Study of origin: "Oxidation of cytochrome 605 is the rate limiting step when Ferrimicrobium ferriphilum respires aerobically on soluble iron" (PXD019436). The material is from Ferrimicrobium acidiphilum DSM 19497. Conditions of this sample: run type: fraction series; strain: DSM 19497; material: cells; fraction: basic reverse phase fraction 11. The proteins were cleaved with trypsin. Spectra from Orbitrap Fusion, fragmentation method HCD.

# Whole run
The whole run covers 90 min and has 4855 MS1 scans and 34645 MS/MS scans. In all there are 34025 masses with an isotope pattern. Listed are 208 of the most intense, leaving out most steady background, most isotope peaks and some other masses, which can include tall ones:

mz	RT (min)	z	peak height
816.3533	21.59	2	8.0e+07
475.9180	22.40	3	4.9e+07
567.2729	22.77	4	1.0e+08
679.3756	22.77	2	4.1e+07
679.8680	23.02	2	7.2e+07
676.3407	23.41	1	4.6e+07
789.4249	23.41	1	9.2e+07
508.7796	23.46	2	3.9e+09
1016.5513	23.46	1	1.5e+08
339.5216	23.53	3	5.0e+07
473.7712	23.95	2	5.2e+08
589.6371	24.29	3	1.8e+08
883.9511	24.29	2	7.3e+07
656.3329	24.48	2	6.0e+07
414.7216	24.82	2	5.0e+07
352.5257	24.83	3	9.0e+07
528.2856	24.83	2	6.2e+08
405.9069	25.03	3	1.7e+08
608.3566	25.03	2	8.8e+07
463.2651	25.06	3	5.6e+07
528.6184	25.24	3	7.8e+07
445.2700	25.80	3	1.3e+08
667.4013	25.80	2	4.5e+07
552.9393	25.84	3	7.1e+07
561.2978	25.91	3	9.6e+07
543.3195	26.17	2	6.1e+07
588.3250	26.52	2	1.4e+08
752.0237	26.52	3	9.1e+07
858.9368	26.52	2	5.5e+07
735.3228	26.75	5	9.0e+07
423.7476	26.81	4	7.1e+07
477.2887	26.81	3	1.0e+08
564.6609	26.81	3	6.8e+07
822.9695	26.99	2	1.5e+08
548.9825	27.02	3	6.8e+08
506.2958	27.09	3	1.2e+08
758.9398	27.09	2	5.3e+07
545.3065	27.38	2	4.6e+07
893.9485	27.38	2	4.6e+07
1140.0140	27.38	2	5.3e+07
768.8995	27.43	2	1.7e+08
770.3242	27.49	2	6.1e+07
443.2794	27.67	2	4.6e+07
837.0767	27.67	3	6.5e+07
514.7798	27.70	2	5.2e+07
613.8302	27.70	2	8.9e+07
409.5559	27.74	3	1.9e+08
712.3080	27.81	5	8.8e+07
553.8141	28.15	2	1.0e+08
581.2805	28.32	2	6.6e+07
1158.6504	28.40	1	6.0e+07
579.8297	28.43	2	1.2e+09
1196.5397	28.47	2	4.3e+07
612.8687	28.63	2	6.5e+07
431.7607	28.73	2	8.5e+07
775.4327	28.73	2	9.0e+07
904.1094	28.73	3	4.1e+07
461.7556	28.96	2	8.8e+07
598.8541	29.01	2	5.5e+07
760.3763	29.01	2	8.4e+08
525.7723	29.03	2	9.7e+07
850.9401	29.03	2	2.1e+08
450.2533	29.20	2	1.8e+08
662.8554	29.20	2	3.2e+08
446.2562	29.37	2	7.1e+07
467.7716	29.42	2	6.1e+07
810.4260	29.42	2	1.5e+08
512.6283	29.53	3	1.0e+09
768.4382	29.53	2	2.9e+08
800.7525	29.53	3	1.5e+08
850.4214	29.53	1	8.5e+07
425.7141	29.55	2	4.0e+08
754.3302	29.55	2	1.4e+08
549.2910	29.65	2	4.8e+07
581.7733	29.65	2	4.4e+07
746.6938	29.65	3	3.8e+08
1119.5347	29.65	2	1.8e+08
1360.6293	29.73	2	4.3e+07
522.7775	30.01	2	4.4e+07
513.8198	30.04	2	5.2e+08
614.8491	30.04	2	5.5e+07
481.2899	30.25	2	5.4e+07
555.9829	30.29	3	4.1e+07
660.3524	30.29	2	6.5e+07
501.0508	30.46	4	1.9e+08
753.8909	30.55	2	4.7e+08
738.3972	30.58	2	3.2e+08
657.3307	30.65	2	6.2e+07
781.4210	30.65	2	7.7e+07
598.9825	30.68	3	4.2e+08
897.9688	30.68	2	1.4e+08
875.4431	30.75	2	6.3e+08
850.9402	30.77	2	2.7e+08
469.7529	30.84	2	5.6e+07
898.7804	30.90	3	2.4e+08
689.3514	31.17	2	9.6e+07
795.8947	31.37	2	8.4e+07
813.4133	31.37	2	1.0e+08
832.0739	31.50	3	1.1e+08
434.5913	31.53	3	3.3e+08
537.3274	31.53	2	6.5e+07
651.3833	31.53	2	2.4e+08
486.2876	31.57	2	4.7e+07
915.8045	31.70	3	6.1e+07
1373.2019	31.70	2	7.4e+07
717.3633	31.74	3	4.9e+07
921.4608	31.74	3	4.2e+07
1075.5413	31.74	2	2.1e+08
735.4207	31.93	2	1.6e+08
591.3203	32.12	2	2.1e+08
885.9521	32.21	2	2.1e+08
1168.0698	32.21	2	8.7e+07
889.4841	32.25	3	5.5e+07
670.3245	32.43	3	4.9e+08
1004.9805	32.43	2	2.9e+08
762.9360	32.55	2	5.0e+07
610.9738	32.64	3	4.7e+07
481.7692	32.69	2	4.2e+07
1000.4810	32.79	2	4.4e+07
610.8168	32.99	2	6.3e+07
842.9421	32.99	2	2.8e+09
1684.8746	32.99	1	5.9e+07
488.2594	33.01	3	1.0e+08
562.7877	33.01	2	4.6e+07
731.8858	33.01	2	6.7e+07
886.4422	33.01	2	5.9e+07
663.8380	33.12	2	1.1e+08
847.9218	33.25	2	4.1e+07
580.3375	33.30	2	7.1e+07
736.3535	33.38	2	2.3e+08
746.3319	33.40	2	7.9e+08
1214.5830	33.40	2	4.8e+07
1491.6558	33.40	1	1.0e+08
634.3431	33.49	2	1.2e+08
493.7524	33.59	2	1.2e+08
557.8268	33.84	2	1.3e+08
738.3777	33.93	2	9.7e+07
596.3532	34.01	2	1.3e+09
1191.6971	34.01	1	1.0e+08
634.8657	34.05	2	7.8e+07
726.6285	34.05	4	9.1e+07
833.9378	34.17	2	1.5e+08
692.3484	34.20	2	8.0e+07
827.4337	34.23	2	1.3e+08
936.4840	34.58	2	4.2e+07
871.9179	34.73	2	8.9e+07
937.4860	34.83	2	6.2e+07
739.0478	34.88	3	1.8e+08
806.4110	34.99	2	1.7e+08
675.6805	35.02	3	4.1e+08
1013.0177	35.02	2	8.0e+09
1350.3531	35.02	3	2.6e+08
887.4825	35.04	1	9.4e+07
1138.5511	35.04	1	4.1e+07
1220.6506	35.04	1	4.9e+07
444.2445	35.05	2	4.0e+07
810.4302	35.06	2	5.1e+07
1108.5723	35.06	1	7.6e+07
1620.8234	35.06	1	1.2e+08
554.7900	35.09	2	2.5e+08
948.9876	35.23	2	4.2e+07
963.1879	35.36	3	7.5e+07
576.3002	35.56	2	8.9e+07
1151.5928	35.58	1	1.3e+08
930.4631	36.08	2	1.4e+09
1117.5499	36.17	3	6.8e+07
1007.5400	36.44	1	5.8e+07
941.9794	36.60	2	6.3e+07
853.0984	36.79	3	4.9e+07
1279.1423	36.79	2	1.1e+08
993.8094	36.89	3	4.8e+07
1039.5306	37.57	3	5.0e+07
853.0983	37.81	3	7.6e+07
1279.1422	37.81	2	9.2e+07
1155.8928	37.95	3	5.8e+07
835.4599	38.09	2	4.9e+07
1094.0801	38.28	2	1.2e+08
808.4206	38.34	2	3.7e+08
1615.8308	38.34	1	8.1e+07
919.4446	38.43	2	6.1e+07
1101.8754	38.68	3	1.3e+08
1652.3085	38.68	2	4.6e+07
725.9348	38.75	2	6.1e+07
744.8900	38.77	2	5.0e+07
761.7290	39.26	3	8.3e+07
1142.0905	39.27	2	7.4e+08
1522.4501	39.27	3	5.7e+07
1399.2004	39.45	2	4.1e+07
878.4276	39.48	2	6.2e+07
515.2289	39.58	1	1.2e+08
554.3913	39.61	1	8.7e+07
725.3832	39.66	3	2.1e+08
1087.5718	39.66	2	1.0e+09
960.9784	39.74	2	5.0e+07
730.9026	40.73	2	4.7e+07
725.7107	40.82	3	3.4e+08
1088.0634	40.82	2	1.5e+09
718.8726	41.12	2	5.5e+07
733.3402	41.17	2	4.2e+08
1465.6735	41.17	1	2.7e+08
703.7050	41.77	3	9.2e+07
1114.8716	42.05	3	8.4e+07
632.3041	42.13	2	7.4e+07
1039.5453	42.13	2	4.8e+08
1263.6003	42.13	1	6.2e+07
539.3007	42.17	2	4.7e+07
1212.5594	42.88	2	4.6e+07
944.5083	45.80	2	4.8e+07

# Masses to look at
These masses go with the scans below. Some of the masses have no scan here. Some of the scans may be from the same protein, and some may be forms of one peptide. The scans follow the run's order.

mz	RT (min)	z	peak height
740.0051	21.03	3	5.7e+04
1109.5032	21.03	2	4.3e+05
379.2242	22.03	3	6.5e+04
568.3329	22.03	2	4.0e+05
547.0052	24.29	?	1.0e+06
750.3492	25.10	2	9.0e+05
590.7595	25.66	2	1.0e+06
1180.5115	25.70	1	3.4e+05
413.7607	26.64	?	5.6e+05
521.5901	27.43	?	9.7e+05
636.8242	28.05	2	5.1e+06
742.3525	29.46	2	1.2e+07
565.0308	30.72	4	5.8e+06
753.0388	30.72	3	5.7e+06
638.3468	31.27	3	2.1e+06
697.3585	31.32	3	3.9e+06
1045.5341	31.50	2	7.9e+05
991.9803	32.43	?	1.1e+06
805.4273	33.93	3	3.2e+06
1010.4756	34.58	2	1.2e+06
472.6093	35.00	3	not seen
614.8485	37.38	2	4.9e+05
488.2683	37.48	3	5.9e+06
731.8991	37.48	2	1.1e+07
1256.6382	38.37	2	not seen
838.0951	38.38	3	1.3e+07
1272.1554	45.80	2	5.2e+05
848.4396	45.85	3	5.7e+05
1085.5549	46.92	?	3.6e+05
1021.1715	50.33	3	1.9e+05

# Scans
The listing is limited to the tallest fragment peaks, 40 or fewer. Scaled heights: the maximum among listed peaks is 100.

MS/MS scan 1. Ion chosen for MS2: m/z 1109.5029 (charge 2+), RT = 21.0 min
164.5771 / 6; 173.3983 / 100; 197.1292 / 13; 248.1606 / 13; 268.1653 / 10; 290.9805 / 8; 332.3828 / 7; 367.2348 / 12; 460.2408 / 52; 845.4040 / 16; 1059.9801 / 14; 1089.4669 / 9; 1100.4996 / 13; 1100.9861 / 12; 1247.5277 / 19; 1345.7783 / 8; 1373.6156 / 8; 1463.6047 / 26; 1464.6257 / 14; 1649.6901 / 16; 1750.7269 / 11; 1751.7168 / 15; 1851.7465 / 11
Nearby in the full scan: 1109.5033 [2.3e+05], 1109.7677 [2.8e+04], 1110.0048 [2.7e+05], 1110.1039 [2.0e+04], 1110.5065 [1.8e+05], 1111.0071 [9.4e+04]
Labelled peaks:
460.2408: y4
1463.6047: y14
1247.5277: y12
1649.6901: y16
845.4040: y8
1751.7168: y17 iso1
1059.9801: y21^2
248.1606: y2
1100.4996: precursor-18^2
197.1292: b2
1100.9861: precursor-17^2
367.2348: b4
1750.7269: y17
1851.7465: y18
268.1653: internal PVA
1089.4669: y10
1373.6156: b14
Candidates:
  VPVATTGESESAEDGEAQPDTK (99%)

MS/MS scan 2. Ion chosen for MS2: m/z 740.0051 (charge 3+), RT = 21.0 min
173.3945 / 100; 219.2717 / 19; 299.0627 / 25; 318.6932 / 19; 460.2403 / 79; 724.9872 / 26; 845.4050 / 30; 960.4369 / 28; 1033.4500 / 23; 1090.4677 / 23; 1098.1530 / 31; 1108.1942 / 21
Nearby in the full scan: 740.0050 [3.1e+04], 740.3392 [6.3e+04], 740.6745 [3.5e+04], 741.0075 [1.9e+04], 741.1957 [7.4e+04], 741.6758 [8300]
Labelled peaks:
460.2403: y4
845.4050: y8
960.4369: y9
Candidates:
  VPVATTGESESAEDGEAQPDTK (60%)

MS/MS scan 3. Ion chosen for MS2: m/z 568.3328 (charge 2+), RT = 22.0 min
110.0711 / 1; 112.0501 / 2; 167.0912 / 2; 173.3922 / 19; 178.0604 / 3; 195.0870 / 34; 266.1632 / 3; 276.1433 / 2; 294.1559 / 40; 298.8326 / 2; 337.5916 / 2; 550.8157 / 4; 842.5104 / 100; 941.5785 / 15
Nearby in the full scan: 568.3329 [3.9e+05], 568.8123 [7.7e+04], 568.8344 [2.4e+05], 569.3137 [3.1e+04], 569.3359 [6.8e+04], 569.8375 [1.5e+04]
Labelled peaks:
842.5104: y8
294.1559: b3
195.0870: b2
941.5785: y9
266.1632: a3
276.1433: b3-18
167.0912: a2
110.0711: imm H
Candidates:
  GHVPTSVLVAR (60%)

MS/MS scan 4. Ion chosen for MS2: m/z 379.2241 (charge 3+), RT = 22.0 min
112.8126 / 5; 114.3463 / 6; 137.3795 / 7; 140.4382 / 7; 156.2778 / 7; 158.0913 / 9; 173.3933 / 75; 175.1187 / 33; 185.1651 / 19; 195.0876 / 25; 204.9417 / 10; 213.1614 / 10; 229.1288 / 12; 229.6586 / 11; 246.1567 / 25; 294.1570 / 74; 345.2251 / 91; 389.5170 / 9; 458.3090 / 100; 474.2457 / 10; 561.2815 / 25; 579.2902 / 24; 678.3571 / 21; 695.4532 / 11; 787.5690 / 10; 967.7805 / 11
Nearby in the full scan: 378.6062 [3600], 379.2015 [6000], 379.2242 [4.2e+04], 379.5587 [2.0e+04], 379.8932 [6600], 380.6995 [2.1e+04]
Labelled peaks:
458.3090: y4
345.2251: y3
294.1570: b3
175.1187: y1
246.1567: y2
195.0876: b2
561.2815: b6-18
579.2902: b6
678.3571: b7
185.1651: internal VL-28
229.1288: y2-17
229.6586: y4^2
213.1614: internal VL
474.2457: b5-18
158.0913: y1-17
Candidates:
  GHVPTSVLVAR (99%)

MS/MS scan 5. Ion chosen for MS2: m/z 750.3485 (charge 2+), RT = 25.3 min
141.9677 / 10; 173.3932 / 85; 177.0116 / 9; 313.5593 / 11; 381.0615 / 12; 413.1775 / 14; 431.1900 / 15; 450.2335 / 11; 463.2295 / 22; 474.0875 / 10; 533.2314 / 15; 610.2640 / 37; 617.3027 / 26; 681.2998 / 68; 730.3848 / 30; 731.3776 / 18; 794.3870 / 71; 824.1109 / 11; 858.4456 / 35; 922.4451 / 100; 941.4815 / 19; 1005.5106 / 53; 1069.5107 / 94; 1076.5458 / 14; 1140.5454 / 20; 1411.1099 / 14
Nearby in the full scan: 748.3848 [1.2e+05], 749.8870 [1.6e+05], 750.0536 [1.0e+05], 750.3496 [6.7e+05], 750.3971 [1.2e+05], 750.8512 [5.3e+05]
Labelled peaks:
922.4451: y8
1069.5107: y9
794.3870: y7
681.2998: y6
1005.5106: y9-64
610.2640: y5
858.4456: y8-64
730.3848: y7-64
617.3027: y6-64
463.2295: y4
1140.5454: y10
431.1900: b5
1076.5458: y10-64
413.1775: b5-18
Candidates:
  GTSNAFQLAM(+15.99)SSNR (99%)

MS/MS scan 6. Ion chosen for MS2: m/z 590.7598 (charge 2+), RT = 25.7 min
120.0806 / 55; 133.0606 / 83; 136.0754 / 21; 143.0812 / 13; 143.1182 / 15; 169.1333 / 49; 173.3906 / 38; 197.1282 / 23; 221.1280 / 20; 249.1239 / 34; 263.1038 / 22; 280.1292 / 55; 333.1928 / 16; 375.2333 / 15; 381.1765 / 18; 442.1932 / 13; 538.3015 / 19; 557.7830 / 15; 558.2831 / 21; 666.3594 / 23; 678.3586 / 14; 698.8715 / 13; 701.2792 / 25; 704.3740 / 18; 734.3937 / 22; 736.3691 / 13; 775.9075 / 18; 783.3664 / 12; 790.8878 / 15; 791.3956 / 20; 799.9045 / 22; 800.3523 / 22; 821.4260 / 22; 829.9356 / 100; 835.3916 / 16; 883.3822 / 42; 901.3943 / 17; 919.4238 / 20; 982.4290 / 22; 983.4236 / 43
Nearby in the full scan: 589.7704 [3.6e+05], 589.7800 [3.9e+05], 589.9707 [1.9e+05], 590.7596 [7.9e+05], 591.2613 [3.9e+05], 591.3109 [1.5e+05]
Labelled peaks:
133.0606: y1
280.1292: y2
120.0806: imm F
883.3822: b9-18
701.2792: b7
800.3523: b8
263.1038: y2-17
381.1765: y3
901.3943: b9
143.0812: b2
Candidates:
  AAEEGDQVTFN (99%)

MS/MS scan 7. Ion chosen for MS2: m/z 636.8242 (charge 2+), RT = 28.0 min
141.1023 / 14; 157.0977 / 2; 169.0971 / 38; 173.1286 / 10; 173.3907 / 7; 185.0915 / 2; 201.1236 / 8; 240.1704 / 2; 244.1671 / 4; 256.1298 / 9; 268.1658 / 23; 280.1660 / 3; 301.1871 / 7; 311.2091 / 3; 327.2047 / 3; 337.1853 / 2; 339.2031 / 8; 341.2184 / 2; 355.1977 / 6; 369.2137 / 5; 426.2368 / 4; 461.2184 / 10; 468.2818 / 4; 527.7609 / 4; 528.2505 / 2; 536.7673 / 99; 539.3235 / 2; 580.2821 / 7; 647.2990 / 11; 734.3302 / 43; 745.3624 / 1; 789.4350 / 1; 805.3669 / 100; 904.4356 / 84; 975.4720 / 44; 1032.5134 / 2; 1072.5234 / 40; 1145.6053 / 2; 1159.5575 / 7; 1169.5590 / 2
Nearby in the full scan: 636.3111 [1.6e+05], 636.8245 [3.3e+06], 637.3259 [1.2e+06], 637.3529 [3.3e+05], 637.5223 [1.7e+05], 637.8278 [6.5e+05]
Labelled peaks:
805.3669: y7
536.7673: y10^2
904.4356: y8
975.4720: y9
734.3302: y6
1072.5234: y10
169.0971: internal PA
268.1658: internal PAV
141.1023: internal PA-28
647.2990: y5
173.1286: a2
461.2184: y4
256.1298: internal SPA
201.1236: b2
339.2031: internal PAVA
301.1871: y3
1159.5575: y11
580.2821: y11^2
355.1977: internal SPAV
369.2137: b4
244.1671: y2
527.7609: y10-18^2
426.2368: internal PAVAS
468.2818: b5
280.1660: b3-18
341.2184: a4
539.3235: b6
157.0977: internal SP-28
185.0915: internal SP
528.2505: y10-17^2
Candidates:
  ISPAVASWC(+57.02)GPK (99%)

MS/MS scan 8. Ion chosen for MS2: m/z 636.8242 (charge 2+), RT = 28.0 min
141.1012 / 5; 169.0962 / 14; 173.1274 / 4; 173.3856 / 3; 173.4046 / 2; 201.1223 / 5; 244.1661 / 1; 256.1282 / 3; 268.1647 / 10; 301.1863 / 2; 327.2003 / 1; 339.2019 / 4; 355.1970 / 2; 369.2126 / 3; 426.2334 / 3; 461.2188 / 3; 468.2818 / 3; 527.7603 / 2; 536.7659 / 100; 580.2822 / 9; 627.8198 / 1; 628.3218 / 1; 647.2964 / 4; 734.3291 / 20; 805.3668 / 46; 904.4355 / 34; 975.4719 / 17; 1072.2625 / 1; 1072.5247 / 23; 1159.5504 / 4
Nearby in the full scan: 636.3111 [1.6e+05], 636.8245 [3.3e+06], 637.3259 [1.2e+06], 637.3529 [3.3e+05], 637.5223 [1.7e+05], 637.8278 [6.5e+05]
Same precursor as scan 7 and at about the same time. The peaks in common include that scan's y6, y7, y8, y9, y10, y10^2, y11 and y11^2.
Labelled peaks:
536.7659: y10^2
805.3668: y7
904.4355: y8
1072.5247: y10
734.3291: y6
975.4719: y9
169.0962: internal PA
268.1647: internal PAV
580.2822: y11^2
201.1223: b2
141.1012: internal PA-28
173.1274: a2
647.2964: y5
1159.5504: y11
339.2019: internal PAVA
461.2188: y4
369.2126: b4
468.2818: b5
256.1282: internal SPA
426.2334: internal PAVAS
301.1863: y3
355.1970: internal SPAV
527.7603: y10-18^2
628.3218: precursor-18^2 iso1
627.8198: precursor-18^2
244.1661: y2
Candidates:
  ISPAVASWC(+57.02)GPK (99%)

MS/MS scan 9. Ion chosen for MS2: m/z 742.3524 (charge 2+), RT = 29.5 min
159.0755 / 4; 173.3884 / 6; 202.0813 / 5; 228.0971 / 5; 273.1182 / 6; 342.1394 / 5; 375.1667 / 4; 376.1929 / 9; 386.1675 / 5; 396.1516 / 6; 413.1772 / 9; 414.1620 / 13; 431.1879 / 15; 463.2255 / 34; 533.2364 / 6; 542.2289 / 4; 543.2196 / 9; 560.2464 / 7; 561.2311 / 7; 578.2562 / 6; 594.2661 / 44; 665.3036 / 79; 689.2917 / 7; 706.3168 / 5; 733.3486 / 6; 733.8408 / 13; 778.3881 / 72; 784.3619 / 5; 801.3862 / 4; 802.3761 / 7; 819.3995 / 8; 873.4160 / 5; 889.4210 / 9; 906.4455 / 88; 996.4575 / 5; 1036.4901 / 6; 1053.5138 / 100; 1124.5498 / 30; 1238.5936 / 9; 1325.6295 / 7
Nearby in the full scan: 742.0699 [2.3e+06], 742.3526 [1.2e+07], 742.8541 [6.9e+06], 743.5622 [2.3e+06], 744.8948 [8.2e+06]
Against scan 5, the neutral mass is about 15.99 Da lighter. Shared peaks include scan 5's b5 and y4. Shifted by that mass: that scan's y5 to 594.2661, y6 to 665.3036, y7 to 778.3881, y8 to 906.4455, y9 to 1053.5138.
Labelled peaks:
1053.5138: y9
906.4455: y8
665.3036: y6
778.3881: y7
594.2661: y5
463.2255: y4
1124.5498: y10
431.1879: b5
414.1620: b5-17
733.8408: precursor-17^2
376.1929: y3
889.4210: y8-17
1238.5936: y11
413.1772: b5-18
819.3995: b8
561.2311: b6-17
560.2464: b6-18
802.3761: b8-17
1325.6295: y12
689.2917: b7-17
733.3486: precursor-18^2
273.1182: internal SNA
578.2562: b6
1036.4901: y9-17
342.1394: b4-18
706.3168: b7
228.0971: b3-18
202.0813: internal SN
873.4160: b9-17
801.3862: b8-18
159.0755: b2
Candidates:
  GTSNAFQLAMSSNR (99%)

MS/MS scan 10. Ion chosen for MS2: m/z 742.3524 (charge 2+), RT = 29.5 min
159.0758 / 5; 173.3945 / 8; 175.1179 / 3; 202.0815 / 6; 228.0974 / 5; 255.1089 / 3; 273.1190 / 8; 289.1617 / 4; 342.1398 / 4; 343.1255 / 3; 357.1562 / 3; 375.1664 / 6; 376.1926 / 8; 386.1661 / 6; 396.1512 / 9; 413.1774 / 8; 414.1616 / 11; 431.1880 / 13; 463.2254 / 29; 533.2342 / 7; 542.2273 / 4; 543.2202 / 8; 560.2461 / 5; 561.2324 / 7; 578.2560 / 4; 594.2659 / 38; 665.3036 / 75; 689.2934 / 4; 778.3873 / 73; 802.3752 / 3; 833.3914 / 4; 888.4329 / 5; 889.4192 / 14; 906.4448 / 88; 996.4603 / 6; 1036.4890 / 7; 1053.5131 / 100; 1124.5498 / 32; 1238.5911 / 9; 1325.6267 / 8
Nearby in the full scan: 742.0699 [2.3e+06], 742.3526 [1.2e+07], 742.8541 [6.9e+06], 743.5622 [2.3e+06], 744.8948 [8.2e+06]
Same precursor as scan 9 and at about the same time. The peaks in common include that scan's y5, y6, y7, y8, y9, y10, y11 and y12.
Labelled peaks:
1053.5131: y9
906.4448: y8
665.3036: y6
778.3873: y7
594.2659: y5
1124.5498: y10
463.2254: y4
889.4192: y8-17
431.1880: b5
414.1616: b5-17
1238.5911: y11
413.1774: b5-18
376.1926: y3
273.1190: internal SNA
1325.6267: y12
1036.4890: y9-17
561.2324: b6-17
202.0815: internal SN
228.0974: b3-18
560.2461: b6-18
888.4329: y8-18
159.0758: b2
342.1398: b4-18
689.2934: b7-17
578.2560: b6
289.1617: y2
175.1179: y1
802.3752: b8-17
343.1255: b4-17
255.1089: internal SNA-18
Candidates:
  GTSNAFQLAMSSNR (99%)

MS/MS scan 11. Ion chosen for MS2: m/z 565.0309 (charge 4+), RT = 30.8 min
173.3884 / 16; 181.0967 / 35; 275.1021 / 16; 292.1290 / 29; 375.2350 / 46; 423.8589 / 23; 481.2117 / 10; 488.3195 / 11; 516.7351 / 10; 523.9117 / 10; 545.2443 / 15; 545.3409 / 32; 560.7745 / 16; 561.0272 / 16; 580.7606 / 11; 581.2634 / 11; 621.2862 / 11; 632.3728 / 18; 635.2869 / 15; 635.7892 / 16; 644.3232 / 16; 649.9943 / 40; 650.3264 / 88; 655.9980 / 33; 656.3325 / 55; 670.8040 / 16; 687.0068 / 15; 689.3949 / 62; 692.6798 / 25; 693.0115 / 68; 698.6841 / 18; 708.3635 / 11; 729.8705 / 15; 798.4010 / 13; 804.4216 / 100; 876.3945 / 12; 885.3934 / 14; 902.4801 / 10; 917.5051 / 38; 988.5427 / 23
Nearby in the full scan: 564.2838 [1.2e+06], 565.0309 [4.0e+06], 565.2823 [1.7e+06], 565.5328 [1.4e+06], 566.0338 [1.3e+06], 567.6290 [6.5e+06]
Labelled peaks:
804.4216: y8
689.3949: y7
656.3325: y18^3 iso1
375.2350: y3
917.5051: y9
655.9980: y18^3
545.3409: y5
292.1290: b2
988.5427: y10
423.8589: b10^3
698.6841: y19^3
632.3728: y6
560.7745: precursor-17^4
635.7892: b10^2 iso1
670.8040: b11^2
561.0272: precursor-17^4 iso1
275.1021: b2-17
729.8705: y14^2
635.2869: b10^2
885.3934: b16^2
798.4010: y15^2
876.3945: b16-18^2
488.3195: y4
Candidates:
  YQQELHEFGHALDGSGISLR (99%)

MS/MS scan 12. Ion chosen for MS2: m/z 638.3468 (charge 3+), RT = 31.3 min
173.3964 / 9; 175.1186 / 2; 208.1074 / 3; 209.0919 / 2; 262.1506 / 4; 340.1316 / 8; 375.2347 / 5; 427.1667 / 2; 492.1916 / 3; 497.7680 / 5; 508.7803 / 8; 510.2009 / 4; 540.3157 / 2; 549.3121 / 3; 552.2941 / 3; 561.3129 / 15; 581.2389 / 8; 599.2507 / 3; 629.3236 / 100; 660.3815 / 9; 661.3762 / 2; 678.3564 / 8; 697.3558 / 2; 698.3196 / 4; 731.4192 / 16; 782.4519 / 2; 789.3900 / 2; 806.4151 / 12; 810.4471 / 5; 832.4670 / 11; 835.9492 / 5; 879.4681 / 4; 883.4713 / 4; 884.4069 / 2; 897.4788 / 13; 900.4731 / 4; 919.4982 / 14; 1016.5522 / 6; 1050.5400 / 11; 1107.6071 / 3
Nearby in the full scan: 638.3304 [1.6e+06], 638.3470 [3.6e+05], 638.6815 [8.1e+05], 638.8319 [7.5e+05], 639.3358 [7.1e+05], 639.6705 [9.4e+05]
Labelled peaks:
919.4982: y7
897.4788: b9
806.4151: y6
678.3564: y5
508.7803: y8^2
1016.5522: y8
835.9492: y15^2
810.4471: b8
497.7680: b10^2
879.4681: b9-18
900.4731: y16^2
1107.6071: b11
549.3121: y4
552.2941: y9^2
789.3900: y6-17
782.4519: a8
697.3558: b7
175.1186: y1
Candidates:
  IESRPGGISPLQEFQVR (99%)

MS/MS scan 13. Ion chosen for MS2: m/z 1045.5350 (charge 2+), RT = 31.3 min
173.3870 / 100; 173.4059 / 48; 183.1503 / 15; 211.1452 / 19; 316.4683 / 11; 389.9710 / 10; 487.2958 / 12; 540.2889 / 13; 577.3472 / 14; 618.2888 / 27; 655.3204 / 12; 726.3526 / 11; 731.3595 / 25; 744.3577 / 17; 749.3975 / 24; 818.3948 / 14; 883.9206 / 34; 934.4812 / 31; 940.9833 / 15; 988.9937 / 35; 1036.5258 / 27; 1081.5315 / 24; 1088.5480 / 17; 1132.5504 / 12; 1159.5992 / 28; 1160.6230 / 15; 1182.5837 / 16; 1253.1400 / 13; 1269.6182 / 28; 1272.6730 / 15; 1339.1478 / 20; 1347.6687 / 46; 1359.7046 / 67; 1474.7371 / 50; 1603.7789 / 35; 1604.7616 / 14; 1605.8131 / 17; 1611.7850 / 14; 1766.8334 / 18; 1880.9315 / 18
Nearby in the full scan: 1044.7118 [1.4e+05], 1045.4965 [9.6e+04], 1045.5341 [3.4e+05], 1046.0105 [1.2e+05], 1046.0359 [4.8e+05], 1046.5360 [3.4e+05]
Labelled peaks:
1359.7046: y13
1474.7371: y14
988.9937: y18^2
1603.7789: y15
883.9206: y16^2
1159.5992: y11
618.2888: y5
1036.5258: precursor-18^2
731.3595: b6
211.1452: b2
1766.8334: y16
1088.5480: y10
1272.6730: y12
183.1503: a2
818.3948: b7
487.2958: b4
Candidates:
  LPLYEN(+0.98)SLAGGSLRPVC(+57.02)DK (99%)

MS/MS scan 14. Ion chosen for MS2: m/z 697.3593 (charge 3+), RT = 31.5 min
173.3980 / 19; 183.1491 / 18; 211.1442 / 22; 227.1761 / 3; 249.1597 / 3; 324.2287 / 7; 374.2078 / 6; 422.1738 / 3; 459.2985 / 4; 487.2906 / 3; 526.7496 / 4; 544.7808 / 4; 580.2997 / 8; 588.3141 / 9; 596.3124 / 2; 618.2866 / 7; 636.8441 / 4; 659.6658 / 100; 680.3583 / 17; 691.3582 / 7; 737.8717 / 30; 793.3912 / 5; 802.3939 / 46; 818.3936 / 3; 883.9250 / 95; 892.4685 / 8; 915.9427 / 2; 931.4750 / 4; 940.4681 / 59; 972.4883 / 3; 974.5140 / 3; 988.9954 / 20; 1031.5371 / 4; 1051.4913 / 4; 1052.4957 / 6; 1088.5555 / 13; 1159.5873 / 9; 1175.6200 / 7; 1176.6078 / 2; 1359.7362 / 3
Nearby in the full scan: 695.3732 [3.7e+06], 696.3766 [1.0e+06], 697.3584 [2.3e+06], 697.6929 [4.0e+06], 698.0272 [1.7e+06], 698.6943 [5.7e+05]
Same neutral mass as scan 13, at another charge and at about the same time. Shared peaks include that scan's b2, b4, b7, y5, y10, y11, y16^2 and y18^2.
Labelled peaks:
659.6658: y18^3
883.9250: y16^2
940.4681: y17^2
802.3939: y15^2
737.8717: y14^2
211.1442: b2
988.9954: y18^2
183.1491: a2
680.3583: y13^2
1088.5555: y10
1159.5873: y11
580.2997: y11^2
618.2866: y5
324.2287: b3
691.3582: precursor-18^3
374.2078: internal PLY
793.3912: y15-18^2
544.7808: y10^2
459.2985: a4
1031.5371: y9
636.8441: y12^2
931.4750: b8
422.1738: y3
487.2906: b4
972.4883: b18^2
974.5140: y8
818.3936: b7
Candidates:
  LPLYEN(+0.98)SLAGGSLRPVC(+57.02)DK (99%)

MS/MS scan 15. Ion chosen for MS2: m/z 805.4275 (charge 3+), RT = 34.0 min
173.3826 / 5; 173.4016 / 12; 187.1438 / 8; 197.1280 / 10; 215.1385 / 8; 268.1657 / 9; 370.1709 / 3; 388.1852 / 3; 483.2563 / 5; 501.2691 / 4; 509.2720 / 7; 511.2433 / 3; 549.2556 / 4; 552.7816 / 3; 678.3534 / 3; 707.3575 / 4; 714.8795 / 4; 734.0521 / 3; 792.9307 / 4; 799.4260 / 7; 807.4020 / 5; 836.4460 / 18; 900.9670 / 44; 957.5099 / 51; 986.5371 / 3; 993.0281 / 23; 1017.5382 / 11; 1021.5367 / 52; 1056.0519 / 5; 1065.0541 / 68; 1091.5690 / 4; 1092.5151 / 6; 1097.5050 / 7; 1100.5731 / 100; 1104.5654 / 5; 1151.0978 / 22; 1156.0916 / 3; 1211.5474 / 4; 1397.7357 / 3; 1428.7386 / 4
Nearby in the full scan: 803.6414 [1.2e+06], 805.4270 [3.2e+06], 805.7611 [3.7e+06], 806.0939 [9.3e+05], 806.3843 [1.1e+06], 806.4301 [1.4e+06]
Labelled peaks:
1100.5731: y21^2
1065.0541: y20^2
1021.5367: y19^2
957.5099: y17^2
900.9670: y16^2
993.0281: y18^2
1151.0978: y22^2
836.4460: y15^2
1017.5382: y8
197.1280: b2-18
268.1657: b3-18
187.1438: a2
215.1385: b2
509.2720: y8^2
799.4260: precursor-18^3
483.2563: b6-18
1056.0519: y20-18^2
807.4020: y6
1104.5654: y9
1428.7386: y13
501.2691: b6
714.8795: y13^2
1091.5690: y21-18^2
792.9307: y14^2
1397.7357: b15
734.0521: y21^3
678.3534: y5
986.5371: b10
Candidates:
  LTASGAIESRPGGISPLQ(+0.98)EFQVR (90%)
  LTASGAIESRPGGISPLQEFQ(+0.98)VR (10%)

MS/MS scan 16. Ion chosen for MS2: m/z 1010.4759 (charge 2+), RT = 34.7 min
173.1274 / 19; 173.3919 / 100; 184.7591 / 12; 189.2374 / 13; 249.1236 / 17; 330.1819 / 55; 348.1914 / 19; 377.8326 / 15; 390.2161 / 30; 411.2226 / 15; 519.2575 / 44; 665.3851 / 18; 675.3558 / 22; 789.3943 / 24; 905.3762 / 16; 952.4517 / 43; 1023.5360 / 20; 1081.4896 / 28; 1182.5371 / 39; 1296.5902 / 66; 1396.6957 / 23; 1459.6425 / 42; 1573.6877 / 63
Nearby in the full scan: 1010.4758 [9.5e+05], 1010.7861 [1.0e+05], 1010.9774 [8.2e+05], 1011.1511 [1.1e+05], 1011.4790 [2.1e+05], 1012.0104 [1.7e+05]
Labelled peaks:
1296.5902: y11
1573.6877: y13
330.1819: b3-18
519.2575: y4
952.4517: y8
1459.6425: y12
1182.5371: y10
390.2161: y3
1081.4896: y9
789.3943: y7
675.3558: y6
348.1914: b3
173.1274: a2
249.1236: internal TF
Candidates:
  VTFVNYNTEYNGVEWGK (99%)

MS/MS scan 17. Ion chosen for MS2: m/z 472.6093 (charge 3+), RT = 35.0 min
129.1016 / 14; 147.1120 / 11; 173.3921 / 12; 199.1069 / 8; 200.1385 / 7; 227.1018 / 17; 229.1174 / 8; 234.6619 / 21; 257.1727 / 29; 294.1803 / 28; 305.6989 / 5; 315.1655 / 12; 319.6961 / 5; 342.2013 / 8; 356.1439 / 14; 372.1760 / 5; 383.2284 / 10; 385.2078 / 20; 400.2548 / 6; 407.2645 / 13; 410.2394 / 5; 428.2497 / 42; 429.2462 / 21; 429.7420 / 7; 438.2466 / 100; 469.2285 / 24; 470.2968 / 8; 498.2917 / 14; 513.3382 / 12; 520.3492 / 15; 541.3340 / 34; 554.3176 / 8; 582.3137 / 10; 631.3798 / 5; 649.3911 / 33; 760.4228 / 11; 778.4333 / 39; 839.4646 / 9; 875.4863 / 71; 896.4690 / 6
Labelled peaks:
438.2466: y7^2
875.4863: y7
428.2497: b4
778.4333: y6
541.3340: b5
649.3911: y5
294.1803: y2
469.2285: internal LPEE
227.1018: internal PE
520.3492: y4
129.1016: y1-18
356.1439: internal PEE
407.2645: y3
513.3382: a5
315.1655: b3
147.1120: y1
760.4228: y6-18
582.3137: internal PEELI
199.1069: internal PE-28
342.2013: internal DLL
470.2968: internal KDLL
229.1174: internal DL
200.1385: b2
896.4690: b8
400.2548: a4
372.1760: internal EEL
319.6961: b6^2
410.2394: b4-18
631.3798: y5-18
Candidates:
  AKDLLPEELIFK (99%)

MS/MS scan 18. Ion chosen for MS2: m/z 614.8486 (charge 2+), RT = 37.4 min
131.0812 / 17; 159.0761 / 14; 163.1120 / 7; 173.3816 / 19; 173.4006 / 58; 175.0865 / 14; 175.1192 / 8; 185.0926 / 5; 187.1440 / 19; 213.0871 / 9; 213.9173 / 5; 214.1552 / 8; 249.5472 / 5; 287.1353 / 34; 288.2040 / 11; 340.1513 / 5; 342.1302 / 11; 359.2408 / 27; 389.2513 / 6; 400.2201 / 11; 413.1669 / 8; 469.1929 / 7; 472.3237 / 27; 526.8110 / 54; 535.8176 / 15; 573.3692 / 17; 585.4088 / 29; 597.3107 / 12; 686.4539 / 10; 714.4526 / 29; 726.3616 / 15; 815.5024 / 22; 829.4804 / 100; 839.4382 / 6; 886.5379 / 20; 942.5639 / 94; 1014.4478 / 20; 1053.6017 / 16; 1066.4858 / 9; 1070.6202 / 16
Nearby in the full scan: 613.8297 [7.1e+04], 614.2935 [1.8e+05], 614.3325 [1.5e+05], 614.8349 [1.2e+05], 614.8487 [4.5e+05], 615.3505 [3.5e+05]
Labelled peaks:
829.4804: y7
942.5639: y8
526.8110: y9-18^2
287.1353: b3
714.4526: y6
585.4088: y5
472.3237: y4
359.2408: y3
131.0812: a2
1053.6017: y9-17
1070.6202: y9
535.8176: y9^2
159.0761: b2
288.2040: y2
400.2201: b4
175.1192: y1
Candidates:
  SAQLDELLALR (99%)

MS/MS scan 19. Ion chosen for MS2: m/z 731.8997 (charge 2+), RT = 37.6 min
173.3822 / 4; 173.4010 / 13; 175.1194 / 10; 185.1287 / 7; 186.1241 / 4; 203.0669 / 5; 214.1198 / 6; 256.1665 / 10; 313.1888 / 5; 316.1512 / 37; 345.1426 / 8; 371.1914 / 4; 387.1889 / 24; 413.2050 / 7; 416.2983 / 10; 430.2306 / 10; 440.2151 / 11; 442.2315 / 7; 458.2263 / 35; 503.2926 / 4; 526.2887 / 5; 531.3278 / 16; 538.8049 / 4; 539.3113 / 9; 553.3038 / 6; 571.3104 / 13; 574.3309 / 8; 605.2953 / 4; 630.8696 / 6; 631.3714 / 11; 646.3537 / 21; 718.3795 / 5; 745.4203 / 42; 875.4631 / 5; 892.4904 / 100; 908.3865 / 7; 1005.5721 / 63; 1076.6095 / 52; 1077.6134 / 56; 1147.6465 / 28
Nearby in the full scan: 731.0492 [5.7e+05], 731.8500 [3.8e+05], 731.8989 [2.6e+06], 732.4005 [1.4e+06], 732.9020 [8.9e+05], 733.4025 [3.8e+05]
Labelled peaks:
892.4904: y7
1005.5721: y8
1077.6134: y9 iso1
1076.6095: y9
745.4203: y6
316.1512: b3
458.2263: b5
1147.6465: y10
387.1889: b4
646.3537: y5
531.3278: y4
571.3104: b6
440.2151: b5-18
430.2306: a5
175.1194: y1
416.2983: y3
256.1665: internal LAA
574.3309: y10^2
185.1287: internal LA
630.8696: y11^2
553.3038: b6-18
203.0669: b2
875.4631: y7-17
718.3795: b7
503.2926: y8^2
371.1914: internal DLAA
538.8049: y9^2
Candidates:
  SDLAALFVDDLKR (99%)

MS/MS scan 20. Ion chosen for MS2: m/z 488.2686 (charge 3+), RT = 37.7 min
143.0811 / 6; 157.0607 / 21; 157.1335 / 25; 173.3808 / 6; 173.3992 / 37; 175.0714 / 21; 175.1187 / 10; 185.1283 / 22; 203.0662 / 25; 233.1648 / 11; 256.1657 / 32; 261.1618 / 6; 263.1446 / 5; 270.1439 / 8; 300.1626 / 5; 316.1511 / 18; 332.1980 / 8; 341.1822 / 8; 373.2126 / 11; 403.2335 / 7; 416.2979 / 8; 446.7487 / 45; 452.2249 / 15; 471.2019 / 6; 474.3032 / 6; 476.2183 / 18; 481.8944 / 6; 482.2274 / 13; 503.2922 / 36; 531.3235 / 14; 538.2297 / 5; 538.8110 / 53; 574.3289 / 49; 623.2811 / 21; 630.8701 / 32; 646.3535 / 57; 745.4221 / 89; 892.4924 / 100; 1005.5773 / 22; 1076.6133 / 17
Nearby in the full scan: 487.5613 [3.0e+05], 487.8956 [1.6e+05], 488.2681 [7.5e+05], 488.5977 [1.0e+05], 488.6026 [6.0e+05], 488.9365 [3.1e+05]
The same neutral mass as scan 19, at another charge and at about the same time. Recurring here: that scan's y6, y7, y8, y8^2, y9, y9^2, y10^2 and y11^2.
Labelled peaks:
892.4924: y7
745.4221: y6
646.3535: y5
538.8110: y9^2
574.3289: y10^2
446.7487: y7^2
503.2922: y8^2
630.8701: y11^2
256.1657: internal LAA
157.1335: internal LA-28
203.0662: b2
185.1283: internal LA
1005.5773: y8
175.0714: a2
316.1511: b3
1076.6133: y9
531.3235: y4
373.2126: y6^2
233.1648: internal LF-28
175.1187: y1
416.2979: y3
332.1980: internal ALF
403.2335: internal AALF
143.0811: internal AA
261.1618: internal LF
Candidates:
  SDLAALFVDDLKR (99%)

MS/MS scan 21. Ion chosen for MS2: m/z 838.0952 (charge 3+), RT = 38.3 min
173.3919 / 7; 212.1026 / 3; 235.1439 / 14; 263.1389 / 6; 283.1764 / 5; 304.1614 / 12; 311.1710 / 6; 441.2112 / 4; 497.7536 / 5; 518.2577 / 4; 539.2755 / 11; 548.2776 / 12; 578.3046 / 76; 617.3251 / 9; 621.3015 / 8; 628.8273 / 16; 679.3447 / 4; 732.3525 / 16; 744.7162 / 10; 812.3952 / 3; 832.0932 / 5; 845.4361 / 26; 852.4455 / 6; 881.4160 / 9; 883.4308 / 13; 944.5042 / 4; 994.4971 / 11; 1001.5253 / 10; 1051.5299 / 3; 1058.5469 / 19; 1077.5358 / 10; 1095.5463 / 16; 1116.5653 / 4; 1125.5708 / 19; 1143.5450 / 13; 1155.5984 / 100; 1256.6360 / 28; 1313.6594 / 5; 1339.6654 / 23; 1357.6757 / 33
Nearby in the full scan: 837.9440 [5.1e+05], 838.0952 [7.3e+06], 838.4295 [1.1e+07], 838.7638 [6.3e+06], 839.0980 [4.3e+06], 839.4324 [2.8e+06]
Labelled peaks:
1155.5984: y11
578.3046: y11^2
1357.6757: b12
1256.6360: b11
845.4361: y7
1339.6654: b12-18
1058.5469: y10
1125.5708: y21^2
732.3525: y6
235.1439: a2
883.4308: b8
1143.5450: b10
304.1614: y2
1001.5253: y9
617.3251: y5
621.3015: internal PISHDA
263.1389: b2
311.1710: internal PGGV
832.0932: precursor-18^3
518.2577: y4
679.3447: b12^2
944.5042: y8
1116.5653: y21-18^2
212.1026: internal PGG
812.3952: b7
Candidates:
  YVPISHDAPYLTPGGVLDVVDER (99%)

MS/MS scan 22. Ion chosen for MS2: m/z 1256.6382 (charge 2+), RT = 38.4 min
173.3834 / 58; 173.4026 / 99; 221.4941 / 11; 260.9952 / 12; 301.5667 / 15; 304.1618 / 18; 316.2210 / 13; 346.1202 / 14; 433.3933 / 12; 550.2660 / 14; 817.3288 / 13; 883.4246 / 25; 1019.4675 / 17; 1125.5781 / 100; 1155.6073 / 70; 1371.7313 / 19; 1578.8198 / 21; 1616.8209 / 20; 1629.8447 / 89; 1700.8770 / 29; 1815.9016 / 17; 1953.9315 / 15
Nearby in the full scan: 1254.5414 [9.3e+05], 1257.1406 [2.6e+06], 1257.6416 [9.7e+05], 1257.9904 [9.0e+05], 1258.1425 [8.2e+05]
Same neutral mass as scan 21, in a different charge state and at about the same time. Recurring here: scan 21's b8, y2, y11 and y21^2.
Labelled peaks:
1125.5781: y21^2
1629.8447: y15
1155.6073: y11
1700.8770: y16
883.4246: b8
304.1618: y2
1815.9016: y17
Candidates:
  YVPISHDAPYLTPGGVLDVVDER (90%)

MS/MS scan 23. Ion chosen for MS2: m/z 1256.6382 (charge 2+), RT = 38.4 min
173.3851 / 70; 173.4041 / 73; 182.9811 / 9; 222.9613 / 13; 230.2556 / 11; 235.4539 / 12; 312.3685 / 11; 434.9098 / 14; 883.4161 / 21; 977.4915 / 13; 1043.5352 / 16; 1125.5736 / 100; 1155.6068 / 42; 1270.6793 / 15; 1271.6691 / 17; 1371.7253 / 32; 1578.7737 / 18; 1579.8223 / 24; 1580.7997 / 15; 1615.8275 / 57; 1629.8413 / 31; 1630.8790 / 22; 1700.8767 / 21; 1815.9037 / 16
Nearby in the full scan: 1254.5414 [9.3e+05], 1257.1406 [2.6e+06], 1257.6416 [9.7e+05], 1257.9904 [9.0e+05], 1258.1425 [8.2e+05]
The same precursor as scan 22 and at about the same time. Recurring here: that scan's b8, y11, y15, y16, y17 and y21^2.
Labelled peaks:
1125.5736: y21^2
1155.6068: y11
1629.8413: y15
1700.8767: y16
883.4161: b8
1815.9037: y17
Candidates:
  YVPISHDAPYLTPGGVLDVVDER (60%)

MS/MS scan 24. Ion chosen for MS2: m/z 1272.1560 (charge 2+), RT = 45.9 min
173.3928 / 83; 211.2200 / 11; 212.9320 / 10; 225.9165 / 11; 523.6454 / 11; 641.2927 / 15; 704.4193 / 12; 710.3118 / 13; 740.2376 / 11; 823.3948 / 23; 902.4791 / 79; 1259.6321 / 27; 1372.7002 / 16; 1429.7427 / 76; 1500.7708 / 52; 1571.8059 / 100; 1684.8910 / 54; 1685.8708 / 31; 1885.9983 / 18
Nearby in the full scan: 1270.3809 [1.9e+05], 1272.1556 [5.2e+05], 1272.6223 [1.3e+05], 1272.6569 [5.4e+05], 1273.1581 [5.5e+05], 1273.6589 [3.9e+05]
Labelled peaks:
1571.8059: y15
902.4791: y8
1429.7427: y13
1684.8910: y16
1500.7708: y14
1259.6321: y11
1372.7002: y12
641.2927: b6-18
Candidates:
  ETQQTASLIAAGLDELPSMEVIAR (90%)

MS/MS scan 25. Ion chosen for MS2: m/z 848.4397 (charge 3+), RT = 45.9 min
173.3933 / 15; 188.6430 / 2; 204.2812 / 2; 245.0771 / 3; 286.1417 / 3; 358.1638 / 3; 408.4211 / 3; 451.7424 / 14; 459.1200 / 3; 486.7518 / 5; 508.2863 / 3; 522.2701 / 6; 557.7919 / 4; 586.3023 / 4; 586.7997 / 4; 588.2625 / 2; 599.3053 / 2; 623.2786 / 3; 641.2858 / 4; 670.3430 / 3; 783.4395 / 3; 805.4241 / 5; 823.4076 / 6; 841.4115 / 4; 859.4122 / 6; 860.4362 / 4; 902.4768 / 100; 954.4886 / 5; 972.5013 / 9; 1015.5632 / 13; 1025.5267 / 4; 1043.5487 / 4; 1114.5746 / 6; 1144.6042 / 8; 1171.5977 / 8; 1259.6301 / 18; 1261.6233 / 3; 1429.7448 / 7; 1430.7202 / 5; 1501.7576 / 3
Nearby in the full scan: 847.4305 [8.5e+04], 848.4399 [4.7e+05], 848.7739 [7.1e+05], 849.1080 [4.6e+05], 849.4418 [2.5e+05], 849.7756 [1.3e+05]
The same neutral mass as scan 24, at another charge and at about the same time. Recurring here: that scan's y8, y11 and y13.
Labelled peaks:
902.4768: y8
1259.6301: y11
451.7424: y8^2
1015.5632: y9
972.5013: b9
1144.6042: y10
1171.5977: b12
1429.7448: y13
859.4122: b8
1114.5746: b11
954.4886: b9-18
805.4241: y7
1025.5267: b10-18
841.4115: b8-18
641.2858: b6-18
358.1638: internal LDE
245.0771: internal DE
508.2863: y9^2
286.1417: internal GLD
588.2625: b5
Candidates:
  ETQQTASLIAAGLDELPSMEVIAR (90%)

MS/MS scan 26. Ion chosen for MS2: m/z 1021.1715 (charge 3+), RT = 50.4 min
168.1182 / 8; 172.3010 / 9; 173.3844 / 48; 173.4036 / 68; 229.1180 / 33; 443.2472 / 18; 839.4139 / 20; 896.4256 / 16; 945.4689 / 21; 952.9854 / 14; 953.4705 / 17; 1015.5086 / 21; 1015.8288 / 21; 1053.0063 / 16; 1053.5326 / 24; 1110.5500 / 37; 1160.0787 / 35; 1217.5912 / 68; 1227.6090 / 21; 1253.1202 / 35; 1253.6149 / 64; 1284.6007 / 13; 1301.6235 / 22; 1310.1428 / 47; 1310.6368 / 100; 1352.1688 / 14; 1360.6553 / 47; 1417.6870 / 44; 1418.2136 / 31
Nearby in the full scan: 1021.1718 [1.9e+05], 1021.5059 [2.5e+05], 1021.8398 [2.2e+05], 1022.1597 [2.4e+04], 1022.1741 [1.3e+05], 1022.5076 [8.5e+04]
Labelled peaks:
1310.6368: y23^2 iso1
1217.5912: y21^2
1253.6149: b12-17
1310.1428: y23^2
1360.6553: y24^2
1110.5500: y19^2
1160.0787: y20^2
1253.1202: y22^2
229.1180: b2
1301.6235: y23-17^2
1015.5086: precursor-17^3
443.2472: b4
896.4256: y15^2
1352.1688: y24-17^2
952.9854: y16^2
Candidates:
  VELTNADVDTVIDSIREQ(+0.98)MATLNEVER (45%)
  VELTNADVDTVIDSIREQMATLN(+0.98)EVER (30%)

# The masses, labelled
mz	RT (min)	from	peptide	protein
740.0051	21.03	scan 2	VPVATTGESESAEDGEAQPDTK (uncertain)	tig, if the peptide is right
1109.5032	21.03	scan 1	VPVATTGESESAEDGEAQPDTK	tig
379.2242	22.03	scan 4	GHVPTSVLVAR	tig
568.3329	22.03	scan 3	GHVPTSVLVAR (uncertain)	tig, if the peptide is right
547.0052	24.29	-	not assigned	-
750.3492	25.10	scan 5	GTSNAFQLAM(+15.99)SSNR	Periplasmic binding protein domain-containing protein (A0A0D8FQN3)
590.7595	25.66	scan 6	AAEEGDQVTFN	tig
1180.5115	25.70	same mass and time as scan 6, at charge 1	AAEEGDQVTFN	tig
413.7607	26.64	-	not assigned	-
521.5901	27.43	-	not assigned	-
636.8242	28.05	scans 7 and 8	ISPAVASWC(+57.02)GPK	Periplasmic binding protein domain-containing protein (A0A0D8FQN3)
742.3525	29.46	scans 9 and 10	GTSNAFQLAMSSNR	Periplasmic binding protein domain-containing protein (A0A0D8FQN3)
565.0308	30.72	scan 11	YQQELHEFGHALDGSGISLR	tig
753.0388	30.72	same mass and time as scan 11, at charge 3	YQQELHEFGHALDGSGISLR	tig
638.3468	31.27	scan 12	IESRPGGISPLQEFQVR	tig
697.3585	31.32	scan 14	LPLYEN(+0.98)SLAGGSLRPVC(+57.02)DK	Periplasmic binding protein domain-containing protein (A0A0D8FQN3)
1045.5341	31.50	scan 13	LPLYEN(+0.98)SLAGGSLRPVC(+57.02)DK	Periplasmic binding protein domain-containing protein (A0A0D8FQN3)
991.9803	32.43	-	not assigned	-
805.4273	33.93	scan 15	LTASGAIESRPGGISPLQ(+0.98)EFQVR (site uncertain)	tig
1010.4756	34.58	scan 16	VTFVNYNTEYNGVEWGK	Periplasmic binding protein domain-containing protein (A0A0D8FQN3)
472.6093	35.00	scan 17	AKDLLPEELIFK	gadB
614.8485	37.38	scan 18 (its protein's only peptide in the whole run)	SAQLDELLALR	aroK3 (rests on one peptide)
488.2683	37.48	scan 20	SDLAALFVDDLKR	gadB
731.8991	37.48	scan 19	SDLAALFVDDLKR	gadB
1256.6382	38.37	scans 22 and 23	YVPISHDAPYLTPGGVLDVVDER	gadB
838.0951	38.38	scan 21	YVPISHDAPYLTPGGVLDVVDER	gadB
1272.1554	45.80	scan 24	ETQQTASLIAAGLDELPSMEVIAR	gadB
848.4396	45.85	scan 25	ETQQTASLIAAGLDELPSMEVIAR	gadB
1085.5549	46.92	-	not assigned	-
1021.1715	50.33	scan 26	VELTNADVDTVIDSIREQ(+0.98)MATLNEVER (only a guess)	tig, if the peptide is right

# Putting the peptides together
- Scans 1, 4, 6, 11, 12 and 15: 6 peptides of Trigger factor (tig, A0A0D8FY46). These scans cover residues 48-58, 159-169, 211-232, 312-331 and 385-407 of its 460 residues. Scans 2, 3 and 26 may belong here too.
- Scans 5, 7, 8, 9, 10, 13, 14 and 16: 4 peptides of Periplasmic binding protein domain-containing protein (FEAC_28220, A0A0D8FQN3). These scans cover residues 57-68, 172-188, 311-324 and 352-370 of its 398 residues.
- Scans 17, 19, 20, 21, 22, 24 and 25: 4 peptides of Glutamate decarboxylase (gadB, A0A0D8FW59). These scans cover residues 182-204, 294-305, 348-371 and 431-443 of its 466 residues. Scan 23 may belong here too.